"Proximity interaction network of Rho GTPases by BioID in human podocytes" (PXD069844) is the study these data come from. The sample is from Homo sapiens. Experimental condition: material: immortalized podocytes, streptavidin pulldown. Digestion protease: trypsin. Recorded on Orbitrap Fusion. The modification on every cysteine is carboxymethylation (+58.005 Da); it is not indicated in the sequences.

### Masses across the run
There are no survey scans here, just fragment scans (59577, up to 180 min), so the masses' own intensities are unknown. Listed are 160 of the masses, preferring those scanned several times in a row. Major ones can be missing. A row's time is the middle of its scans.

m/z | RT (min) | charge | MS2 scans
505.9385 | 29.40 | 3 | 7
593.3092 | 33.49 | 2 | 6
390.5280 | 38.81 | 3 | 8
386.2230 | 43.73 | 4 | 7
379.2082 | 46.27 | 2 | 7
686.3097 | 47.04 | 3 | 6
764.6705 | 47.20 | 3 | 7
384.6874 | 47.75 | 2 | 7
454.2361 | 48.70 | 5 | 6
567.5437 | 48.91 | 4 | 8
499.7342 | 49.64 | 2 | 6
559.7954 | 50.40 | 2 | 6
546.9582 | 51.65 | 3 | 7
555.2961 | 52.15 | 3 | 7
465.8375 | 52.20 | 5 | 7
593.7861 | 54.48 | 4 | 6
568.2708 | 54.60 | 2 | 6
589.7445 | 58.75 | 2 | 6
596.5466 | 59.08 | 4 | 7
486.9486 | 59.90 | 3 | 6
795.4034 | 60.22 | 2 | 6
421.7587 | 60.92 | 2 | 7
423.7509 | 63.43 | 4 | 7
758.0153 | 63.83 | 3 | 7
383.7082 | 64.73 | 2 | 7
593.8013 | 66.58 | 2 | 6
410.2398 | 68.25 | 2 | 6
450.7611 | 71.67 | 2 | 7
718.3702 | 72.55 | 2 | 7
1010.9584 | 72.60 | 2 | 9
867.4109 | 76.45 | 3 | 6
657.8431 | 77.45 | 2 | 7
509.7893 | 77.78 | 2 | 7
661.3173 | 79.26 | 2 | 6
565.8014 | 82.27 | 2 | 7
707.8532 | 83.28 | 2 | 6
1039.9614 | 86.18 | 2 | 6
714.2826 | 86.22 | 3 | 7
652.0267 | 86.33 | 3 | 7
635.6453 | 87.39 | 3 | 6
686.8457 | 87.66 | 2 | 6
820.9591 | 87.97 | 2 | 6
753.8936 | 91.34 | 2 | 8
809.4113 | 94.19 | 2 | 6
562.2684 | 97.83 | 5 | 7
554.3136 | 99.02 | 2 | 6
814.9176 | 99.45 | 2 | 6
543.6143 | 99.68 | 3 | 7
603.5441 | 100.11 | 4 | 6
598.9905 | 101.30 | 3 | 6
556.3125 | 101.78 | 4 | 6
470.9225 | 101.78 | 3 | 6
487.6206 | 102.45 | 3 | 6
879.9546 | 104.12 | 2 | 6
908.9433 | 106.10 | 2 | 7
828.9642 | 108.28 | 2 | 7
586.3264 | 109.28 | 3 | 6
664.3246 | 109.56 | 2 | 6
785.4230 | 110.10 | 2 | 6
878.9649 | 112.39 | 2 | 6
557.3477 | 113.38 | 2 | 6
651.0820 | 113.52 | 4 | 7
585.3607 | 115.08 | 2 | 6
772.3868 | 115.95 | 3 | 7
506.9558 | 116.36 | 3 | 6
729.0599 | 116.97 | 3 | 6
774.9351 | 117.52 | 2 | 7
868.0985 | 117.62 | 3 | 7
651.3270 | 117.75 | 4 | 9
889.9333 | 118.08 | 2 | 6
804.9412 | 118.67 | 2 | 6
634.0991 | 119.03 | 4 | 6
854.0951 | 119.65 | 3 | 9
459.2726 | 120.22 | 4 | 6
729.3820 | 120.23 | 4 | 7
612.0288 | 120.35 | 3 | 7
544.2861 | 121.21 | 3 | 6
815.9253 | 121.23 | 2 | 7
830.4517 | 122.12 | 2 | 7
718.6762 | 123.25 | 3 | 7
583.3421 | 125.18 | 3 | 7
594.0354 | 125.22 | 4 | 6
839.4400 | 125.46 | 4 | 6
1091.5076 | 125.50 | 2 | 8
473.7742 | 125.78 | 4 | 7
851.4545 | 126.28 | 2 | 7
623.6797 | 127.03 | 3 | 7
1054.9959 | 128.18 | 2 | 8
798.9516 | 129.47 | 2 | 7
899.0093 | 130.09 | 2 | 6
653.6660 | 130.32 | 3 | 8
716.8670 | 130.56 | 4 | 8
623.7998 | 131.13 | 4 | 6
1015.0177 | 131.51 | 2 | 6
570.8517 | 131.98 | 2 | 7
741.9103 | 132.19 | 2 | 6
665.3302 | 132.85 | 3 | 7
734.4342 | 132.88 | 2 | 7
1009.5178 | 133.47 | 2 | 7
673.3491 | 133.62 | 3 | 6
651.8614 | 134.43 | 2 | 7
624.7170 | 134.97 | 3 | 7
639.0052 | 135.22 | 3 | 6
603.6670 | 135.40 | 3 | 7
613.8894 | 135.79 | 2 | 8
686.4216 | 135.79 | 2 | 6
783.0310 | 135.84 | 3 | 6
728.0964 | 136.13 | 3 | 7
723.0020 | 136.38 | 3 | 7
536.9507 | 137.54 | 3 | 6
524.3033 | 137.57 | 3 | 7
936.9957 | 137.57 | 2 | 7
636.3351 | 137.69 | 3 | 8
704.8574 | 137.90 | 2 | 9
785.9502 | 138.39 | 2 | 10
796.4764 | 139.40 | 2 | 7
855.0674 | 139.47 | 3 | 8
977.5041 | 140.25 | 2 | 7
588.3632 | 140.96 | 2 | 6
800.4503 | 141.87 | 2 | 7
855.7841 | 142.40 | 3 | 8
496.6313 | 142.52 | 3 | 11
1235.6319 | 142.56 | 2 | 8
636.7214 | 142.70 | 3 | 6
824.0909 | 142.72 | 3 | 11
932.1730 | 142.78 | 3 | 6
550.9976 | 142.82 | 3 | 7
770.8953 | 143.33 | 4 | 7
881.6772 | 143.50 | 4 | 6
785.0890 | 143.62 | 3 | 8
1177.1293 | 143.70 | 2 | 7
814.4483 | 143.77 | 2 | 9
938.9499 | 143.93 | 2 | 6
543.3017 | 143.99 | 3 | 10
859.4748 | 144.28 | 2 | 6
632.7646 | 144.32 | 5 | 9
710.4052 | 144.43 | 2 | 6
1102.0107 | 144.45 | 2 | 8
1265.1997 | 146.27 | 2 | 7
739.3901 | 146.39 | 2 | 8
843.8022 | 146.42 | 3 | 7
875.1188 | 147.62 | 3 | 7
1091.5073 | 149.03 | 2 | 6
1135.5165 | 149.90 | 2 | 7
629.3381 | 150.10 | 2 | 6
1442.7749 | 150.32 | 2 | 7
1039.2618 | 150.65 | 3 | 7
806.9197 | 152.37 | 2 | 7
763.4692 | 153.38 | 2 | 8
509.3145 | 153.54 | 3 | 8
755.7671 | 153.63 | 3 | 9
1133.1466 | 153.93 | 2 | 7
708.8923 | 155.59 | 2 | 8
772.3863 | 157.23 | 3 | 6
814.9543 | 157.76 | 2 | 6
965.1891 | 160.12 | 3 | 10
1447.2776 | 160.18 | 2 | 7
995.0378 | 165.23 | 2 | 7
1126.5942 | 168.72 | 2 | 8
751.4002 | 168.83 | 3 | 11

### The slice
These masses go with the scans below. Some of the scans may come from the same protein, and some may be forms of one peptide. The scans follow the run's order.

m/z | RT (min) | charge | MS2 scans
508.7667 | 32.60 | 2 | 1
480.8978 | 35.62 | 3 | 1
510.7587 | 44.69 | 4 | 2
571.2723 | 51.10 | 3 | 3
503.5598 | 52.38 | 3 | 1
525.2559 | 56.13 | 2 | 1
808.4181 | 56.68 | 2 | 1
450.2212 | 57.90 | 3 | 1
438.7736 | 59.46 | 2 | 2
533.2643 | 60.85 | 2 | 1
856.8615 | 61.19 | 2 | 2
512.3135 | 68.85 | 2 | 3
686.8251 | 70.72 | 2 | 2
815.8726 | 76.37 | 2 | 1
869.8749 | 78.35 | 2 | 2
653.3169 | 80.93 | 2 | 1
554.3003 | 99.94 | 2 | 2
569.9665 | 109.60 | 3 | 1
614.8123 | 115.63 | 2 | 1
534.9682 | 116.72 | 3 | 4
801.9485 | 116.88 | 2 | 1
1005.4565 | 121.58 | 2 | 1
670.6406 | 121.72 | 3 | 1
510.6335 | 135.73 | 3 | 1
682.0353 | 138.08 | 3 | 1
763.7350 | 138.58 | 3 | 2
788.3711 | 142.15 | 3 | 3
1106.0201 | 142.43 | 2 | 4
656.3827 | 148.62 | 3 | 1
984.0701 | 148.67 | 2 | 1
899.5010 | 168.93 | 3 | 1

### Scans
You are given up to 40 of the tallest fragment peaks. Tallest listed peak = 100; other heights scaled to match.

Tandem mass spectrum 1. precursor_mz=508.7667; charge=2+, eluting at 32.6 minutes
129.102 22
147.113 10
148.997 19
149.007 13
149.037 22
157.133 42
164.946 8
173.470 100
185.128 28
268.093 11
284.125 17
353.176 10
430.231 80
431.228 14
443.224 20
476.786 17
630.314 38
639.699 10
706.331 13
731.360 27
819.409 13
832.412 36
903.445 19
Peak labels:
  147.113 y1 +K
  430.231 y4 +PAD
  630.314 y6 +AE
  731.360 y7 +T
  832.412 y8 +T
  903.445 y9 +A
  185.128 b2 +IA
  129.102 y1-H2O
  443.224 y9-H2O++
  157.133 a2
  284.125 internal-PAD
Peptide: IATTAEPADK - 99%
From: Dystonin (DST, Q03001)

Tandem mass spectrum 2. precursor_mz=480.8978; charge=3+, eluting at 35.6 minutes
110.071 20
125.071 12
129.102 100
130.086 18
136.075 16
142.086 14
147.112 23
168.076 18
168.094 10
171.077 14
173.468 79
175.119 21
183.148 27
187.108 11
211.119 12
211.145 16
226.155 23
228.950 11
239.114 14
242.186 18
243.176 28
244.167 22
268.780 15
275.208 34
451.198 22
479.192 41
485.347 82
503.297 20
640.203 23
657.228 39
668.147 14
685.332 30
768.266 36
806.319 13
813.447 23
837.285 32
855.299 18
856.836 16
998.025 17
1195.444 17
Peak labels:
  147.112 y1 +K
  275.208 y2 +K
  485.347 y4 +PL
  243.176 y4++
  479.192 b4
  640.203 b5 +C
  768.266 b6 +Q
  855.299 b7 +S
  129.102 y1-H2O
  130.086 y1-NH3
  837.285 b7-H2O
  451.198 a4
  110.071 immonium H
Peptide: [Gln->pyro-Glu]-QETHCQSTPLKK - 99%
From: Anillin (ANLN, Q9NQW6)

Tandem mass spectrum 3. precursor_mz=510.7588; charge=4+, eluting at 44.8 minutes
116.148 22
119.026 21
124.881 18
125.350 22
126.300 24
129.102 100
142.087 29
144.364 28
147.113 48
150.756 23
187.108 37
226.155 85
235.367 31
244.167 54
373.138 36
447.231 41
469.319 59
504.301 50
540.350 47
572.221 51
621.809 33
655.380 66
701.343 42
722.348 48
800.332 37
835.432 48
Peak labels:
  147.113 y1 +K
  244.167 y2 +P
  469.319 y4 +PK
  540.350 y5 +A
  655.380 y6 +D
  621.809 y11++
  447.231 y12+++ +P
  701.343 b6
  129.102 y1-H2O
  226.155 y2-H2O
  373.138 internal-NEE
  572.221 internal-PSEEE
Peptide: VTKNEEPSEEEIDAPKPK - 90%
From: Nucleolar RNA helicase 2 (DDX21, Q9NR30)

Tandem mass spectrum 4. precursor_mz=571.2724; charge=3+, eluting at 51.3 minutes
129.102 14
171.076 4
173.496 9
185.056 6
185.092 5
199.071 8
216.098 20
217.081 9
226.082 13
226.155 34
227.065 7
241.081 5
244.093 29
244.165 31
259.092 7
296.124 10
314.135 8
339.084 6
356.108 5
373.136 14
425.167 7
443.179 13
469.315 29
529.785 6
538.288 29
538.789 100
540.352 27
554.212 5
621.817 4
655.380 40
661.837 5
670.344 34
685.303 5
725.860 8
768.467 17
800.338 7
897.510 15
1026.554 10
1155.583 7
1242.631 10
Against scan 3, this peptide measures about 328.21 Da lighter. Shared peaks include scan 3's y2, y4, y5, y6 and y11++. Moved by the same mass: that scan's b6 to 373.136 (b3 here).
Peak labels:
  244.165 y2 +PK
  469.315 y4 +PK
  540.352 y5 +A
  655.380 y6 +D
  768.467 y7 +I
  897.510 y8 +E
  1026.554 y9 +E
  1155.583 y10 +E
  1242.631 y11 +S
  621.817 y11++
  670.344 y12++ +P
  244.093 b2 +NE
  373.136 b3 +E
  129.102 y1-H2O
  226.155 y2-H2O
  661.837 y12-NH3++
  725.860 y13-H2O++
  226.082 b2-H2O
  227.065 b2-NH3
  356.108 b3-NH3
  216.098 a2
  185.092 internal-PS
  199.071 internal-SE-H2O
  217.081 internal-SE
  241.081 internal-EE-H2O
  259.092 internal-EE
  296.124 internal-EPS-H2O
  314.135 internal-EPS
  443.179 internal-EEPS
  685.303 internal-PSEEEI
Peptide: NEEPSEEEIDAPKPK - 99%
From: Nucleolar RNA helicase 2 (DDX21, Q9NR30)

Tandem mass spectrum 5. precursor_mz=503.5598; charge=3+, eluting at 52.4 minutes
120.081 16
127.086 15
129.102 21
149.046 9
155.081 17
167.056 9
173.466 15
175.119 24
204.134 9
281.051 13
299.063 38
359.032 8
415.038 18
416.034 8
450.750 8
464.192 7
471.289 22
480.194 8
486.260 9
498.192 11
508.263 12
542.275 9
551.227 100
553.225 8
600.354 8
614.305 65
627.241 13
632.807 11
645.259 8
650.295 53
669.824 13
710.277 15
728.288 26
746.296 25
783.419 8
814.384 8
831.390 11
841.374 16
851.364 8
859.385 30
Peak labels:
  175.119 y1 +R
  464.192 y3 +QC
  551.227 y4 +S
  650.295 y5 +V
  632.807 y10++
  645.259 b5
  746.296 b6 +T
  859.385 b7 +L
  498.192 b4-H2O
  627.241 b5-H2O
  728.288 b6-H2O
  841.374 b7-H2O
  831.390 a7
Peptide: EDDRETLVSQCR - 99%
From: Anillin (ANLN, Q9NQW6)

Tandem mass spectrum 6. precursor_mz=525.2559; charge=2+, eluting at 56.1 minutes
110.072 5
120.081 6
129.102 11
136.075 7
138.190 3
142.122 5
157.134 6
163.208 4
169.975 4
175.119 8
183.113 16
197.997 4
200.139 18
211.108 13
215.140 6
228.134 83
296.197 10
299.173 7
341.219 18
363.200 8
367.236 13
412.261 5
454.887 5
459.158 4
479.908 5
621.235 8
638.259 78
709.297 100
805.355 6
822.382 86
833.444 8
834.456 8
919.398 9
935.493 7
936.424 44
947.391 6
Peak labels:
  175.119 y1 +R
  363.200 y3 +TS
  638.259 y5 +NC
  709.297 y6 +A
  822.382 y7 +L
  936.424 y8 +N
  228.134 b2 +IN
  341.219 b3 +L
  412.261 b4 +A
  621.235 y5-NH3
  805.355 y7-NH3
  919.398 y8-NH3
  211.108 b2-NH3
  200.139 a2
  299.173 internal-NLA
Peptide: INLANCTSR - 99%
From: Anillin (ANLN, Q9NQW6)

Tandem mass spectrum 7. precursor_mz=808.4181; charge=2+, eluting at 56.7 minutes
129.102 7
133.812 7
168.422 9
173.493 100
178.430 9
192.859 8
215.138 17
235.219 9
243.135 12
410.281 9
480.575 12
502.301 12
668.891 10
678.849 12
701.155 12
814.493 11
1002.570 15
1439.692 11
Peak labels:
  502.301 y4
  814.493 y7 +AQL
  1002.570 y9 +TS
  243.135 b2 +LE
  129.102 y1-H2O
  678.849 y12-NH3++
  215.138 a2
Peptide: LEQDQTSAQLQVQK - 90%
From: Dystonin (DST, Q03001)

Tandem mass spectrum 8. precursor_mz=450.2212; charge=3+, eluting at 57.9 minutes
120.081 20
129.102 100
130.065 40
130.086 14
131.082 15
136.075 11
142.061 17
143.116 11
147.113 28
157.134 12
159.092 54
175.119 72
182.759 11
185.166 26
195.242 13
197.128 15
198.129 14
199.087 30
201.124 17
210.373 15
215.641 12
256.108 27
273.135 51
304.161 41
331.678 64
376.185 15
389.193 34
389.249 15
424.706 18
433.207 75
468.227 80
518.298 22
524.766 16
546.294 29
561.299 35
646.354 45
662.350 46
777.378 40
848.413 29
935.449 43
Peak labels:
  175.119 y1 +R
  304.161 y2 +E
  433.207 y3 +E
  561.299 y4 +K
  662.350 y5 +T
  331.678 y5++
  777.378 y6 +D
  389.193 y6++
  848.413 y7 +A
  424.706 y7++
  935.449 y8 +S
  468.227 y8++
  524.766 y9++ +L
  273.135 a2
  201.124 internal-LS
  159.092 immonium W
Peptide: NWLSADTKEER - 99%
From: Anillin (ANLN, Q9NQW6)

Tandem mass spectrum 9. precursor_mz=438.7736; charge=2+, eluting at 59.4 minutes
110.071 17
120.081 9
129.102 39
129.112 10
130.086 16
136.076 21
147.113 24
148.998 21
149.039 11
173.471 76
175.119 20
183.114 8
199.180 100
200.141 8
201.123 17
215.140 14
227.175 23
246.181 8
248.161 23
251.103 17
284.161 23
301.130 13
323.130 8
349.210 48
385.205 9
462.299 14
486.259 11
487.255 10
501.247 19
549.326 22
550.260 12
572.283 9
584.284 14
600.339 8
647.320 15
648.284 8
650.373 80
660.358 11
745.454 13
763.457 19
Peak labels:
  147.113 y1 +K
  248.161 y2 +T
  349.210 y3 +T
  462.299 y4 +I
  549.326 y5 +S
  650.373 y6 +T
  763.457 y7 +L
  227.175 b2 +LL
  129.102 y1-H2O
  130.086 y1-NH3
  745.454 y7-H2O
  199.180 a2
  183.114 internal-SI-H2O
  201.123 internal-SI
  215.140 internal-LT
Peptide: LLTSITTK - 99%
From: Anillin (ANLN, Q9NQW6)

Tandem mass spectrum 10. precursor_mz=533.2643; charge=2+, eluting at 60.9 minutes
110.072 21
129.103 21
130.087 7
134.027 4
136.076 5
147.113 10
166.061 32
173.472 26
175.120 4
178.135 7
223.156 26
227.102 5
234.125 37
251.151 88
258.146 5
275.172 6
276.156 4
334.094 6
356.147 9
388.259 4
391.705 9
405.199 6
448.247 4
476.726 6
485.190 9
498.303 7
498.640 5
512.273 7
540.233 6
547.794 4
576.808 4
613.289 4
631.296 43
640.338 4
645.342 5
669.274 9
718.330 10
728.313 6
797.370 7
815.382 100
Peak labels:
  147.113 y1 +K
  276.156 y2 +E
  405.199 y3 +E
  631.296 y5 +PE
  718.330 y6 +S
  815.382 y7 +P
  476.726 y8++ +H
  251.151 b2 +LH
  129.103 y1-H2O
  130.087 y1-NH3
  258.146 y2-H2O
  613.289 y5-H2O
  797.370 y7-H2O
  223.156 a2
  227.102 internal-PE
  356.147 internal-PEE
  485.190 internal-PEEE
  540.233 internal-PSPEE
  669.274 internal-PSPEEE
  110.072 immonium H
Peptide: LHPSPEEEK - 99%
From: Small ribosomal subunit protein eS27 (RPS27, P42677)

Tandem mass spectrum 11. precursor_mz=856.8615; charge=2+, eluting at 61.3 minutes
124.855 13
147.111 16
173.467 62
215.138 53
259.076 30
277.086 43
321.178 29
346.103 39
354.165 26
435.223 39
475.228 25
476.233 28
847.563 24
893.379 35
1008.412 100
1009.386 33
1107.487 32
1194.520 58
Peak labels:
  147.111 y1 +K
  321.178 y3 +SS
  435.223 y4 +N
  893.379 y8
  1008.412 y9 +D
  1107.487 y10 +V
  1194.520 y11 +S
  354.165 b3-H2O
  215.138 a2
  259.076 internal-EM[Oxidation]-H2O
  277.086 internal-EM[Oxidation]
Peptide: EIEM[Oxidation]SVDDDDINSSK - 99%
From: Anillin (ANLN, Q9NQW6)

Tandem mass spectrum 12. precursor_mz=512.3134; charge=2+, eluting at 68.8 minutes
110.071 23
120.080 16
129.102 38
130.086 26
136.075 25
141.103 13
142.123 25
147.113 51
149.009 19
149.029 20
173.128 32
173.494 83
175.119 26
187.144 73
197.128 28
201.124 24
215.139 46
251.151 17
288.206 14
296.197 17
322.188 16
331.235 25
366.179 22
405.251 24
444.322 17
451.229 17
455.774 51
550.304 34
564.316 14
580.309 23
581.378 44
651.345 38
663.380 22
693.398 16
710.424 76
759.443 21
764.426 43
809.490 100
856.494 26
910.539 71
Peak labels:
  147.113 y1 +K
  331.235 y3 +AI
  444.322 y4 +L
  581.378 y5 +H
  710.424 y6 +E
  809.490 y7 +V
  405.251 y7++
  910.539 y8 +T
  455.774 y8++
  215.139 b2 +IT
  580.309 b5 +VEH
  693.398 b6 +L
  764.426 b7 +A
  129.102 y1-H2O
  130.086 y1-NH3
  197.128 b2-H2O
  296.197 b3-H2O
  187.144 a2
  173.128 internal-TV-CO
  201.124 internal-TV
  251.151 internal-HL
  322.188 internal-HLA
  366.179 internal-VEH
  451.229 internal-EHLA
  110.071 immonium H
Peptide: ITVEHLAIK - 99%
From: Nucleolar RNA helicase 2 (DDX21, Q9NR30)

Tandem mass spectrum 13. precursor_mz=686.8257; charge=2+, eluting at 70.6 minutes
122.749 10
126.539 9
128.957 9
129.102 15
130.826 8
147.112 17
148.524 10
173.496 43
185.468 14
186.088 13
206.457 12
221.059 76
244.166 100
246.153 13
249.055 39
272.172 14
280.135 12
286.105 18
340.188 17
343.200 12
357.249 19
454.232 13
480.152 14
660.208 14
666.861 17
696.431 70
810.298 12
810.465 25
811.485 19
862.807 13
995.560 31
Peak labels:
  147.112 y1 +K
  244.166 y2 +P
  357.249 y3 +L
  696.431 y6 +PEL
  810.465 y7 +N
  995.560 y9 +GQ
  249.055 b2 +SC
  129.102 y1-H2O
  221.059 a2
  186.088 internal-GQ
  340.188 internal-PEL
  454.232 internal-NPEL
Peptide: SCEGQNPELLPK - 99%
From: Anillin (ANLN, Q9NQW6)

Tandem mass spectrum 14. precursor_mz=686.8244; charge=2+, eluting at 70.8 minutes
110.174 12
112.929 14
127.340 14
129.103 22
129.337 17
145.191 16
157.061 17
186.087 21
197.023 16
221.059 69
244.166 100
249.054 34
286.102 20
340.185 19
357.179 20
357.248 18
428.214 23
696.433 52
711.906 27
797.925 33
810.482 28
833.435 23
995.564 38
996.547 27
Same precursor as scan 13 and at about the same time. Recurring here: scan 13's b2, y2, y3, y6, y7 and y9.
Peak labels:
  244.166 y2 +PK
  357.248 y3 +L
  696.433 y6 +PEL
  810.482 y7 +N
  995.564 y9 +GQ
  249.054 b2 +SC
  129.103 y1-H2O
  221.059 a2
  186.087 internal-GQ
Peptide: SCEGQNPELLPK - 99%
From: Anillin (ANLN, Q9NQW6)

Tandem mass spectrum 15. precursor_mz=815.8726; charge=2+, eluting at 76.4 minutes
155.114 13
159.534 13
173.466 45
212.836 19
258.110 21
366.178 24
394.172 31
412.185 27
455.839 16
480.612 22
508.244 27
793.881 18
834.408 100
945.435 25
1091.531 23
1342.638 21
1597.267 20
Peak labels:
  508.244 y4
  834.408 y8
  412.185 b4
  945.435 y9-NH3
  394.172 b4-H2O
  258.110 internal-QE
Peptide: [Gln->pyro-Glu]-QNSVQEQPGTACLSK - 60%
From: Anillin (ANLN, Q9NQW6), if the peptide is right

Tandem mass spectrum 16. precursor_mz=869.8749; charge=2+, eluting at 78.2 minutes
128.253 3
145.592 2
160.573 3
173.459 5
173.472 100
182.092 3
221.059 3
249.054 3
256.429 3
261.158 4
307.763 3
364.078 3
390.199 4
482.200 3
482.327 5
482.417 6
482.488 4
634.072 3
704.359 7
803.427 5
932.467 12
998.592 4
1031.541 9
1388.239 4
Peak labels:
  261.158 y2 +NK
  390.199 y3 +E
  704.359 y6 +SNL
  803.427 y7 +V
  932.467 y8 +E
  1031.541 y9 +V
  249.054 b2 +CS
  364.078 b3 +D
  221.059 a2
Peptide: CSDNTEVEVSNLENK - 99%
From: Anillin (ANLN, Q9NQW6)

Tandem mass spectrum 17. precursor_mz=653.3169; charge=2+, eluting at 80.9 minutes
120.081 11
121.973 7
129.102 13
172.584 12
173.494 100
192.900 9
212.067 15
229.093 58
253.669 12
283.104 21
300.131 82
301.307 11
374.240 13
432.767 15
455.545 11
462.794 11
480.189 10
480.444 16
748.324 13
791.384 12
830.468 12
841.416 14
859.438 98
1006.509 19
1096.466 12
Peak labels:
  374.240 y3 +NIK
  859.438 y7
  1006.509 y8 +F
  229.093 b2 +NN
  300.131 b3 +A
  129.102 y1-H2O
  212.067 b2-NH3
  283.104 b3-NH3
  120.081 immonium F
Peptide: NNAFPCQVNIK - 90%
From: Anillin (ANLN, Q9NQW6)

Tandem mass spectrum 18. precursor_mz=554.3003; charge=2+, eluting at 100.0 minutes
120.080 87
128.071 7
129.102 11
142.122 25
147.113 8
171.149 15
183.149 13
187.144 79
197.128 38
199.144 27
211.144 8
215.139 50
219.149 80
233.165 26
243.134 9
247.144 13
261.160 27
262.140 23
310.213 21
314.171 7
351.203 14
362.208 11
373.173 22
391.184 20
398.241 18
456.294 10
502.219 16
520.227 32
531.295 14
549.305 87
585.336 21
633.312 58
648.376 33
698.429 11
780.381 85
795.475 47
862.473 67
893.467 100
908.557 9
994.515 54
Peak labels:
  147.113 y1 +K
  262.140 y2 +D
  391.184 y3 +E
  520.227 y4 +E
  633.312 y5 +L
  780.381 y6 +F
  893.467 y7 +L
  994.515 y8 +T
  215.139 b2 +IT
  129.102 y1-H2O
  373.173 y3-H2O
  502.219 y4-H2O
  197.128 b2-H2O
  310.213 b3-H2O
  187.144 a2
  233.165 internal-LF-CO
  243.134 internal-LE
  261.160 internal-LF
  362.208 internal-TLF
  120.080 immonium F
Peptide: ITLFLEEDK - 99%
From: Anillin (ANLN, Q9NQW6)

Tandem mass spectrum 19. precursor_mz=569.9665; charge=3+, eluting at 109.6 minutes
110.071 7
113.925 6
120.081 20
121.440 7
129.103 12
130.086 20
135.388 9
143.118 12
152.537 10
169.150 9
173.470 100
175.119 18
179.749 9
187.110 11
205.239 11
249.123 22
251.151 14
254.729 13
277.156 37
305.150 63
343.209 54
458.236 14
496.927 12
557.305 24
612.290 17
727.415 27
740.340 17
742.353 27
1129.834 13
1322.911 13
Peak labels:
  175.119 y1 +R
  343.209 y3 +PA
  458.236 y4 +D
  557.305 y5 +V
  727.415 y7 +GL
  740.340 b6
  110.071 immonium H
Peptide: CSIHLQLQGLVDPAR - 99%
From: Valine--tRNA ligase (VARS1, P26640)

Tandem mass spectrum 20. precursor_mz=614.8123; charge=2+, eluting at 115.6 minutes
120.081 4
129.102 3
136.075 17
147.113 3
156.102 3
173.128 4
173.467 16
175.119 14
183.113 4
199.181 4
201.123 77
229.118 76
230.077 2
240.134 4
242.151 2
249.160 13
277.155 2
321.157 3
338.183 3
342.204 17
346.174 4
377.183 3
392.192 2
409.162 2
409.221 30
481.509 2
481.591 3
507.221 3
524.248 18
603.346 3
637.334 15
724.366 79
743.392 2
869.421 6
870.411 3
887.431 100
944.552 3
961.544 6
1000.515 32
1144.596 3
Peak labels:
  175.119 y1 +R
  338.183 y2 +Y
  409.221 y3 +A
  524.248 y4 +D
  637.334 y5 +I
  724.366 y6 +S
  887.431 y7 +Y
  1000.515 y8 +L
  229.118 b2 +DL
  342.204 b3 +L
  321.157 y2-NH3
  392.192 y3-NH3
  507.221 y4-NH3
  869.421 y7-H2O
  201.123 a2
  249.160 internal-LY-CO
  277.155 internal-LY
  136.075 immonium Y
Peptide: DLLYSIDAYR - 99%
From: Anillin (ANLN, Q9NQW6)

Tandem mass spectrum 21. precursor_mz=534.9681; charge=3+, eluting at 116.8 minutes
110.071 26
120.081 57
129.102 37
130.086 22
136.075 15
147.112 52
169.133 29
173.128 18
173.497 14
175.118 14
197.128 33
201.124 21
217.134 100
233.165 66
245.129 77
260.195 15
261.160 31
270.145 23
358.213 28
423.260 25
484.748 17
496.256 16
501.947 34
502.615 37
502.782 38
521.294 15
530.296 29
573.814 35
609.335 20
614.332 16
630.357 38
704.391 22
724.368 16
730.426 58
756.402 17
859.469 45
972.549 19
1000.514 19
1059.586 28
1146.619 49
Peak labels:
  147.112 y1 +K
  260.195 y2 +L
  423.260 y3 +Y
  730.426 y6 +GHI
  859.469 y7 +E
  972.549 y8 +L
  1059.586 y9 +S
  530.296 y9++
  1146.619 y10 +S
  573.814 y10++
  630.357 y11++ +L
  501.947 y13+++ +PF
  197.128 b2 +VP
  129.102 y1-H2O
  130.086 y1-NH3
  521.294 y9-H2O++
  169.133 a2
  173.128 internal-LS-CO
  201.124 internal-LS
  217.134 internal-PF-CO
  233.165 internal-FL-CO
  245.129 internal-PF
  261.160 internal-FL
  358.213 internal-PFL
  110.071 immonium H
  120.081 immonium F
  136.075 immonium Y
Peptide: VPFLSSLEGHIYLK - 99%
From: Anillin (ANLN, Q9NQW6)

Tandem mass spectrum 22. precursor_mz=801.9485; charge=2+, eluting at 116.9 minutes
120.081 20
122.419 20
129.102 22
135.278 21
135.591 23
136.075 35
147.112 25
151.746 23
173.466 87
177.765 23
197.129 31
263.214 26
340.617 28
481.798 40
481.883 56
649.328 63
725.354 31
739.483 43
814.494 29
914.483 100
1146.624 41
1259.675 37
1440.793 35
Same neutral mass as scan 21, at another charge and at about the same time. Recurring here: scan 21's b2, y1 and y10.
Peak labels:
  147.112 y1 +K
  1146.624 y10
  1259.675 y11 +L
  197.129 b2 +VP
  129.102 y1-H2O
  120.081 immonium F
  136.075 immonium Y
Peptide: VPFLSSLEGHIYLK - 90%
From: Anillin (ANLN, Q9NQW6)

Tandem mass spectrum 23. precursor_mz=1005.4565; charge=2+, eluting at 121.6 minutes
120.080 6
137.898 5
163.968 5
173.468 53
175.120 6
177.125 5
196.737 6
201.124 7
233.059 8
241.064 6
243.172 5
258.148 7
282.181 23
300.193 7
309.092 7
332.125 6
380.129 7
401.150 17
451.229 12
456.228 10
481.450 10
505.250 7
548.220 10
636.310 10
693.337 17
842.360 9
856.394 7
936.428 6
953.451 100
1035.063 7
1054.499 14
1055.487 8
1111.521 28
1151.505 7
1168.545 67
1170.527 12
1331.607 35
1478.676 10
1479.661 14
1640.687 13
Peak labels:
  175.120 y1 +R
  451.229 y3 +FE
  636.310 y5 +GQ
  693.337 y6 +G
  856.394 y7 +Y
  953.451 y8 +P
  1054.499 y9 +T
  1111.521 y10 +G
  1168.545 y11 +G
  1331.607 y12 +Y
  1478.676 y13 +F
  201.124 b2 +LS
  300.193 b3 +V
  936.428 y8-NH3
  1151.505 y11-NH3
  282.181 b3-H2O
  233.059 internal-AC
  258.148 internal-SVA
  309.092 internal-CF
  380.129 internal-ACF
  120.080 immonium F
Peptide: LSVACFYGGTPYGGQFER - 99%
From: Nucleolar RNA helicase 2 (DDX21, Q9NR30)

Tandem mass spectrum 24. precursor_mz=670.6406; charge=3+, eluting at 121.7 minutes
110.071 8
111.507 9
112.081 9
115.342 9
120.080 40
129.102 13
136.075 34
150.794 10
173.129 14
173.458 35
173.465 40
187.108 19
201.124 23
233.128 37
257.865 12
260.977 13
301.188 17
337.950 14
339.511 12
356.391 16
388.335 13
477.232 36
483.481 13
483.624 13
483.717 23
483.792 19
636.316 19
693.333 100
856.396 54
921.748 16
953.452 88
The same neutral mass as scan 23, at another charge and at about the same time. The peaks in common include that scan's b2, y5, y6, y7 and y8.
Peak labels:
  636.316 y5
  693.333 y6 +G
  856.396 y7 +Y
  953.452 y8 +P
  477.232 y8++
  201.124 b2 +LS
  173.129 a2
  187.108 internal-SV
  120.080 immonium F
  136.075 immonium Y
Peptide: LSVACFYGGTPYGGQFER - 90%
From: Nucleolar RNA helicase 2 (DDX21, Q9NR30)

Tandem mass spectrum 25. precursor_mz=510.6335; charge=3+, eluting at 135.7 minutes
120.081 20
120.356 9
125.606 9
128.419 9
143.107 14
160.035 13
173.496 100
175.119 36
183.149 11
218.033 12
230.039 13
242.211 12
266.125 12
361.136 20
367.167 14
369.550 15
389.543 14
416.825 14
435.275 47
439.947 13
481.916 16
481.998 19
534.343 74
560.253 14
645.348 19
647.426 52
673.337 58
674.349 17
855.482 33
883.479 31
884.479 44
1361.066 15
Peak labels:
  175.119 y1 +R
  435.275 y3 +FL
  534.343 y4 +V
  647.426 y5 +I
  560.253 b4
  673.337 b5 +L
  883.479 b7 +PL
  855.482 a7
  120.081 immonium F
Peptide: LRECLPLIVFLR - 99%
From: Small ribosomal subunit protein eS4, Y isoform 1 (RPS4Y1, P22090) (or a close relative)

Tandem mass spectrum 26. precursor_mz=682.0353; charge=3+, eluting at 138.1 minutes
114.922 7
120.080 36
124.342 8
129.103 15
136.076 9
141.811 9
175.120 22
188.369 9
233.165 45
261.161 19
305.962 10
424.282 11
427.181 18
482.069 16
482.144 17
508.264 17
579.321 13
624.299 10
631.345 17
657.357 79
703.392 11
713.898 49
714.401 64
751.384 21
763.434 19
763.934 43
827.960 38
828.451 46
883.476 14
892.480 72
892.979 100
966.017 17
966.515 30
Peak labels:
  175.120 y1 +R
  579.321 y10++
  657.357 y12++ +GV
  713.898 y13++ +L
  763.434 y14++ +V
  827.960 y15++ +E
  892.480 y16++ +E
  966.017 y17++ +F
  261.161 b2 +LF
  883.476 y16-H2O++
  233.165 a2
  120.080 immonium F
  714.401 y13++ 13C
  892.979 y16++ 13C
  966.515 y17++ 13C
Peptide: LFEEVLGVICRPAAEALR - 90%
From: Unhealthy ribosome biogenesis protein 2 homolog (URB2, Q14146)

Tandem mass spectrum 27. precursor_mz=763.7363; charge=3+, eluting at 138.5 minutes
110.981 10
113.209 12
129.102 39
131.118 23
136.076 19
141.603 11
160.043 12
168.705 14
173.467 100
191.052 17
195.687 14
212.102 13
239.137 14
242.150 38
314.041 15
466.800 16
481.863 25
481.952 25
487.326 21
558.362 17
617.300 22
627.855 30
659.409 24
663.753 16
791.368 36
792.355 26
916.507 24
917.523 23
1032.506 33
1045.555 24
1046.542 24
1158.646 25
Peak labels:
  487.326 y4
  558.362 y5 +A
  659.409 y6 +T
  916.507 y8 +EQ
  1045.555 y9 +E
  1158.646 y10 +L
  242.150 b2 +LQ
  791.368 b7
  1032.506 b9 +LQ
  136.076 immonium Y
Peptide: LQSSPDYLQVLEEQTALNKI - 90%
From: SLIT and NTRK-like protein 4 (SLITRK4, Q8IW52)

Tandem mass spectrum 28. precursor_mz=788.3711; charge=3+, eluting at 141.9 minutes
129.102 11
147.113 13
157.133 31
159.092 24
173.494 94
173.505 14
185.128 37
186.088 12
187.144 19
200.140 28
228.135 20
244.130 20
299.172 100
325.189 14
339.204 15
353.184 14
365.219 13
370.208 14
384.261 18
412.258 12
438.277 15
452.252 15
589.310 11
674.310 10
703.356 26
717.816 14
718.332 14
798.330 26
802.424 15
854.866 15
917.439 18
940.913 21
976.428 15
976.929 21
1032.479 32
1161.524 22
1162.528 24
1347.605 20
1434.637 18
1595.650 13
Peak labels:
  147.113 y1 +K
  365.219 y3 +FA
  452.252 y4 +S
  589.310 y5 +H
  703.356 y6 +N
  802.424 y7 +V
  917.439 y8 +D
  1032.479 y9 +D
  1161.524 y10 +E
  1347.605 y11 +W
  674.310 y11++
  1434.637 y12 +S
  717.816 y12++
  1595.650 y13 +C
  798.330 y13++
  854.866 y14++ +I
  940.913 y16++ +AT
  976.428 y17++ +A
  185.128 b2 +LA
  299.172 b3 +N
  412.258 b4 +L
  129.102 y1-H2O
  200.140 y2-H2O
  157.133 a2
  384.261 a4
  186.088 internal-AN
  228.135 internal-NL
  244.130 internal-AAT
  370.208 internal-ANLA
  159.092 immonium W
  976.929 y17++ 13C
  1162.528 y10 13C
Peptide: LANLAATICSWEDDVNHSFAK - 99%
From: Anillin (ANLN, Q9NQW6)

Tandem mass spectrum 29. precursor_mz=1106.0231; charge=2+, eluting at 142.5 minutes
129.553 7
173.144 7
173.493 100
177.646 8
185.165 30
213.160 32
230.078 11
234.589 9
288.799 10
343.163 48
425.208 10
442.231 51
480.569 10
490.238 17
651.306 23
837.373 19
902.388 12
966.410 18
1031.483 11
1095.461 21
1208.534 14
Peak labels:
  651.306 y5
  837.373 y7 +GE
  966.410 y8 +E
  1095.461 y9 +E
  1208.534 y10 +L
  213.160 b2 +VI
  442.231 b4 +ND
  425.208 b4-NH3
  185.165 a2
  230.078 internal-ND
  343.163 internal-IND
Peptide: VINDLFSDVLEEGELDM[Oxidation]EK - 90%
From: Anillin (ANLN, Q9NQW6)

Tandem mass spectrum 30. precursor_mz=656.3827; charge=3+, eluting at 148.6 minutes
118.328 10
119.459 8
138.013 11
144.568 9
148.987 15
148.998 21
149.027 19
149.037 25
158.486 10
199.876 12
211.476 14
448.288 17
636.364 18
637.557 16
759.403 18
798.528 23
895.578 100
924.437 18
Peak labels:
  798.528 y7
  895.578 y8 +P
  448.288 y8++
  759.403 b7
Peptide: TPVFSNIEALPANLLLVR - 60%
From: E3 ubiquitin-protein ligase SH3RF2 (SH3RF2, Q8TEC5), if the peptide is right

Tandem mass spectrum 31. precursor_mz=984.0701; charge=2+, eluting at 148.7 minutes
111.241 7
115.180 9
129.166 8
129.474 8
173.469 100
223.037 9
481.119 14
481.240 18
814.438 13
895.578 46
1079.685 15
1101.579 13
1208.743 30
Peak labels:
  895.578 y8
  1079.685 y10 +AL
  1208.743 y11 +E
Peptide: TPVFSNIEALPANLLLVR - 60%
From: E3 ubiquitin-protein ligase SH3RF2 (SH3RF2, Q8TEC5), if the peptide is right

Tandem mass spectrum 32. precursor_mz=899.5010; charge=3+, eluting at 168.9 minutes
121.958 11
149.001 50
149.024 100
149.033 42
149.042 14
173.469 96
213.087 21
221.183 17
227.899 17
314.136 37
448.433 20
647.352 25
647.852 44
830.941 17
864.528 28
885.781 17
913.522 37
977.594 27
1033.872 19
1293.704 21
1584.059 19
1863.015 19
Peak labels:
  913.522 y7
  1293.704 y11
  647.352 y11++
  864.528 b8
  314.136 internal-PDT
Peptide: ELVQPLLALLPDTPGPEPELWLQK - 60%
From: Unhealthy ribosome biogenesis protein 2 homolog (URB2, Q14146), if the peptide is right

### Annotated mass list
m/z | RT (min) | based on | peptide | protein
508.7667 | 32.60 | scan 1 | IATTAEPADK | DST
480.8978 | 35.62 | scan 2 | [Gln->pyro-Glu]-QETHCQSTPLKK | ANLN
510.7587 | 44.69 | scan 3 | VTKNEEPSEEEIDAPKPK | DDX21
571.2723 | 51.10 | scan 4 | NEEPSEEEIDAPKPK | DDX21
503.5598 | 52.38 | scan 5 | EDDRETLVSQCR | ANLN
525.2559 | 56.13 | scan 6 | INLANCTSR | ANLN
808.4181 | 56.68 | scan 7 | LEQDQTSAQLQVQK | DST
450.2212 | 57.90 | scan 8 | NWLSADTKEER | ANLN
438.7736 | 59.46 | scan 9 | LLTSITTK | ANLN
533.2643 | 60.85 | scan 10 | LHPSPEEEK | RPS27
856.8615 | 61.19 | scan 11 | EIEM[Oxidation]SVDDDDINSSK | ANLN
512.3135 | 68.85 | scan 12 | ITVEHLAIK | DDX21
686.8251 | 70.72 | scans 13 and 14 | SCEGQNPELLPK | ANLN
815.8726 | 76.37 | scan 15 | [Gln->pyro-Glu]-QNSVQEQPGTACLSK (uncertain) | ANLN, if the peptide is right
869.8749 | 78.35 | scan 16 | CSDNTEVEVSNLENK | ANLN
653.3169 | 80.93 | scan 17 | NNAFPCQVNIK | ANLN
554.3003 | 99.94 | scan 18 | ITLFLEEDK | ANLN
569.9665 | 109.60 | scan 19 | CSIHLQLQGLVDPAR | VARS1
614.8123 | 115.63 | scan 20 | DLLYSIDAYR | ANLN
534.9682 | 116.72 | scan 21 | VPFLSSLEGHIYLK | ANLN
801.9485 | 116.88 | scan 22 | VPFLSSLEGHIYLK | ANLN
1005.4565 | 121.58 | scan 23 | LSVACFYGGTPYGGQFER | DDX21
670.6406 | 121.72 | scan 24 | LSVACFYGGTPYGGQFER | DDX21
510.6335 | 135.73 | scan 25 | LRECLPLIVFLR | RPS4Y1 (or a close relative)
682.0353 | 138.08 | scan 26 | LFEEVLGVICRPAAEALR | URB2
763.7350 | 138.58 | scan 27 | LQSSPDYLQVLEEQTALNKI | SLITRK4
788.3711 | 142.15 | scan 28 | LANLAATICSWEDDVNHSFAK | ANLN
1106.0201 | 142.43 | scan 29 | VINDLFSDVLEEGELDM[Oxidation]EK | ANLN
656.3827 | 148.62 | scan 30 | TPVFSNIEALPANLLLVR (uncertain) | SH3RF2, if the peptide is right
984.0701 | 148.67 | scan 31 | TPVFSNIEALPANLLLVR (uncertain) | SH3RF2, if the peptide is right
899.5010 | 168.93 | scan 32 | ELVQPLLALLPDTPGPEPELWLQK (uncertain) | URB2, if the peptide is right

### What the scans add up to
- Scans 1 and 7: 2 peptides of Dystonin (DST, Q03001). These scans cover residues 5459-5468 and 5859-5872 of its 7570 residues.
- Scans 2, 5, 6, 8, 9, 11, 13, 14, 16, 17, 18, 20, 21, 22, 28 and 29: 14 peptides of Anillin (ANLN, Q9NQW6). These scans cover residues 71-85, 202-222, 308-319, 465-476, 522-530, 549-582, 668-677, 707-717, 910-917, 962-975, 1032-1040, 1066-1077 and 1085-1095 of its 1124 residues. Scan 15 may belong here too.
- Scans 3, 4, 12, 23 and 24: 4 peptides of Nucleolar RNA helicase 2 (DDX21, Q9NR30). These scans cover residues 114-131, 287-304 and 409-417 of its 783 residues.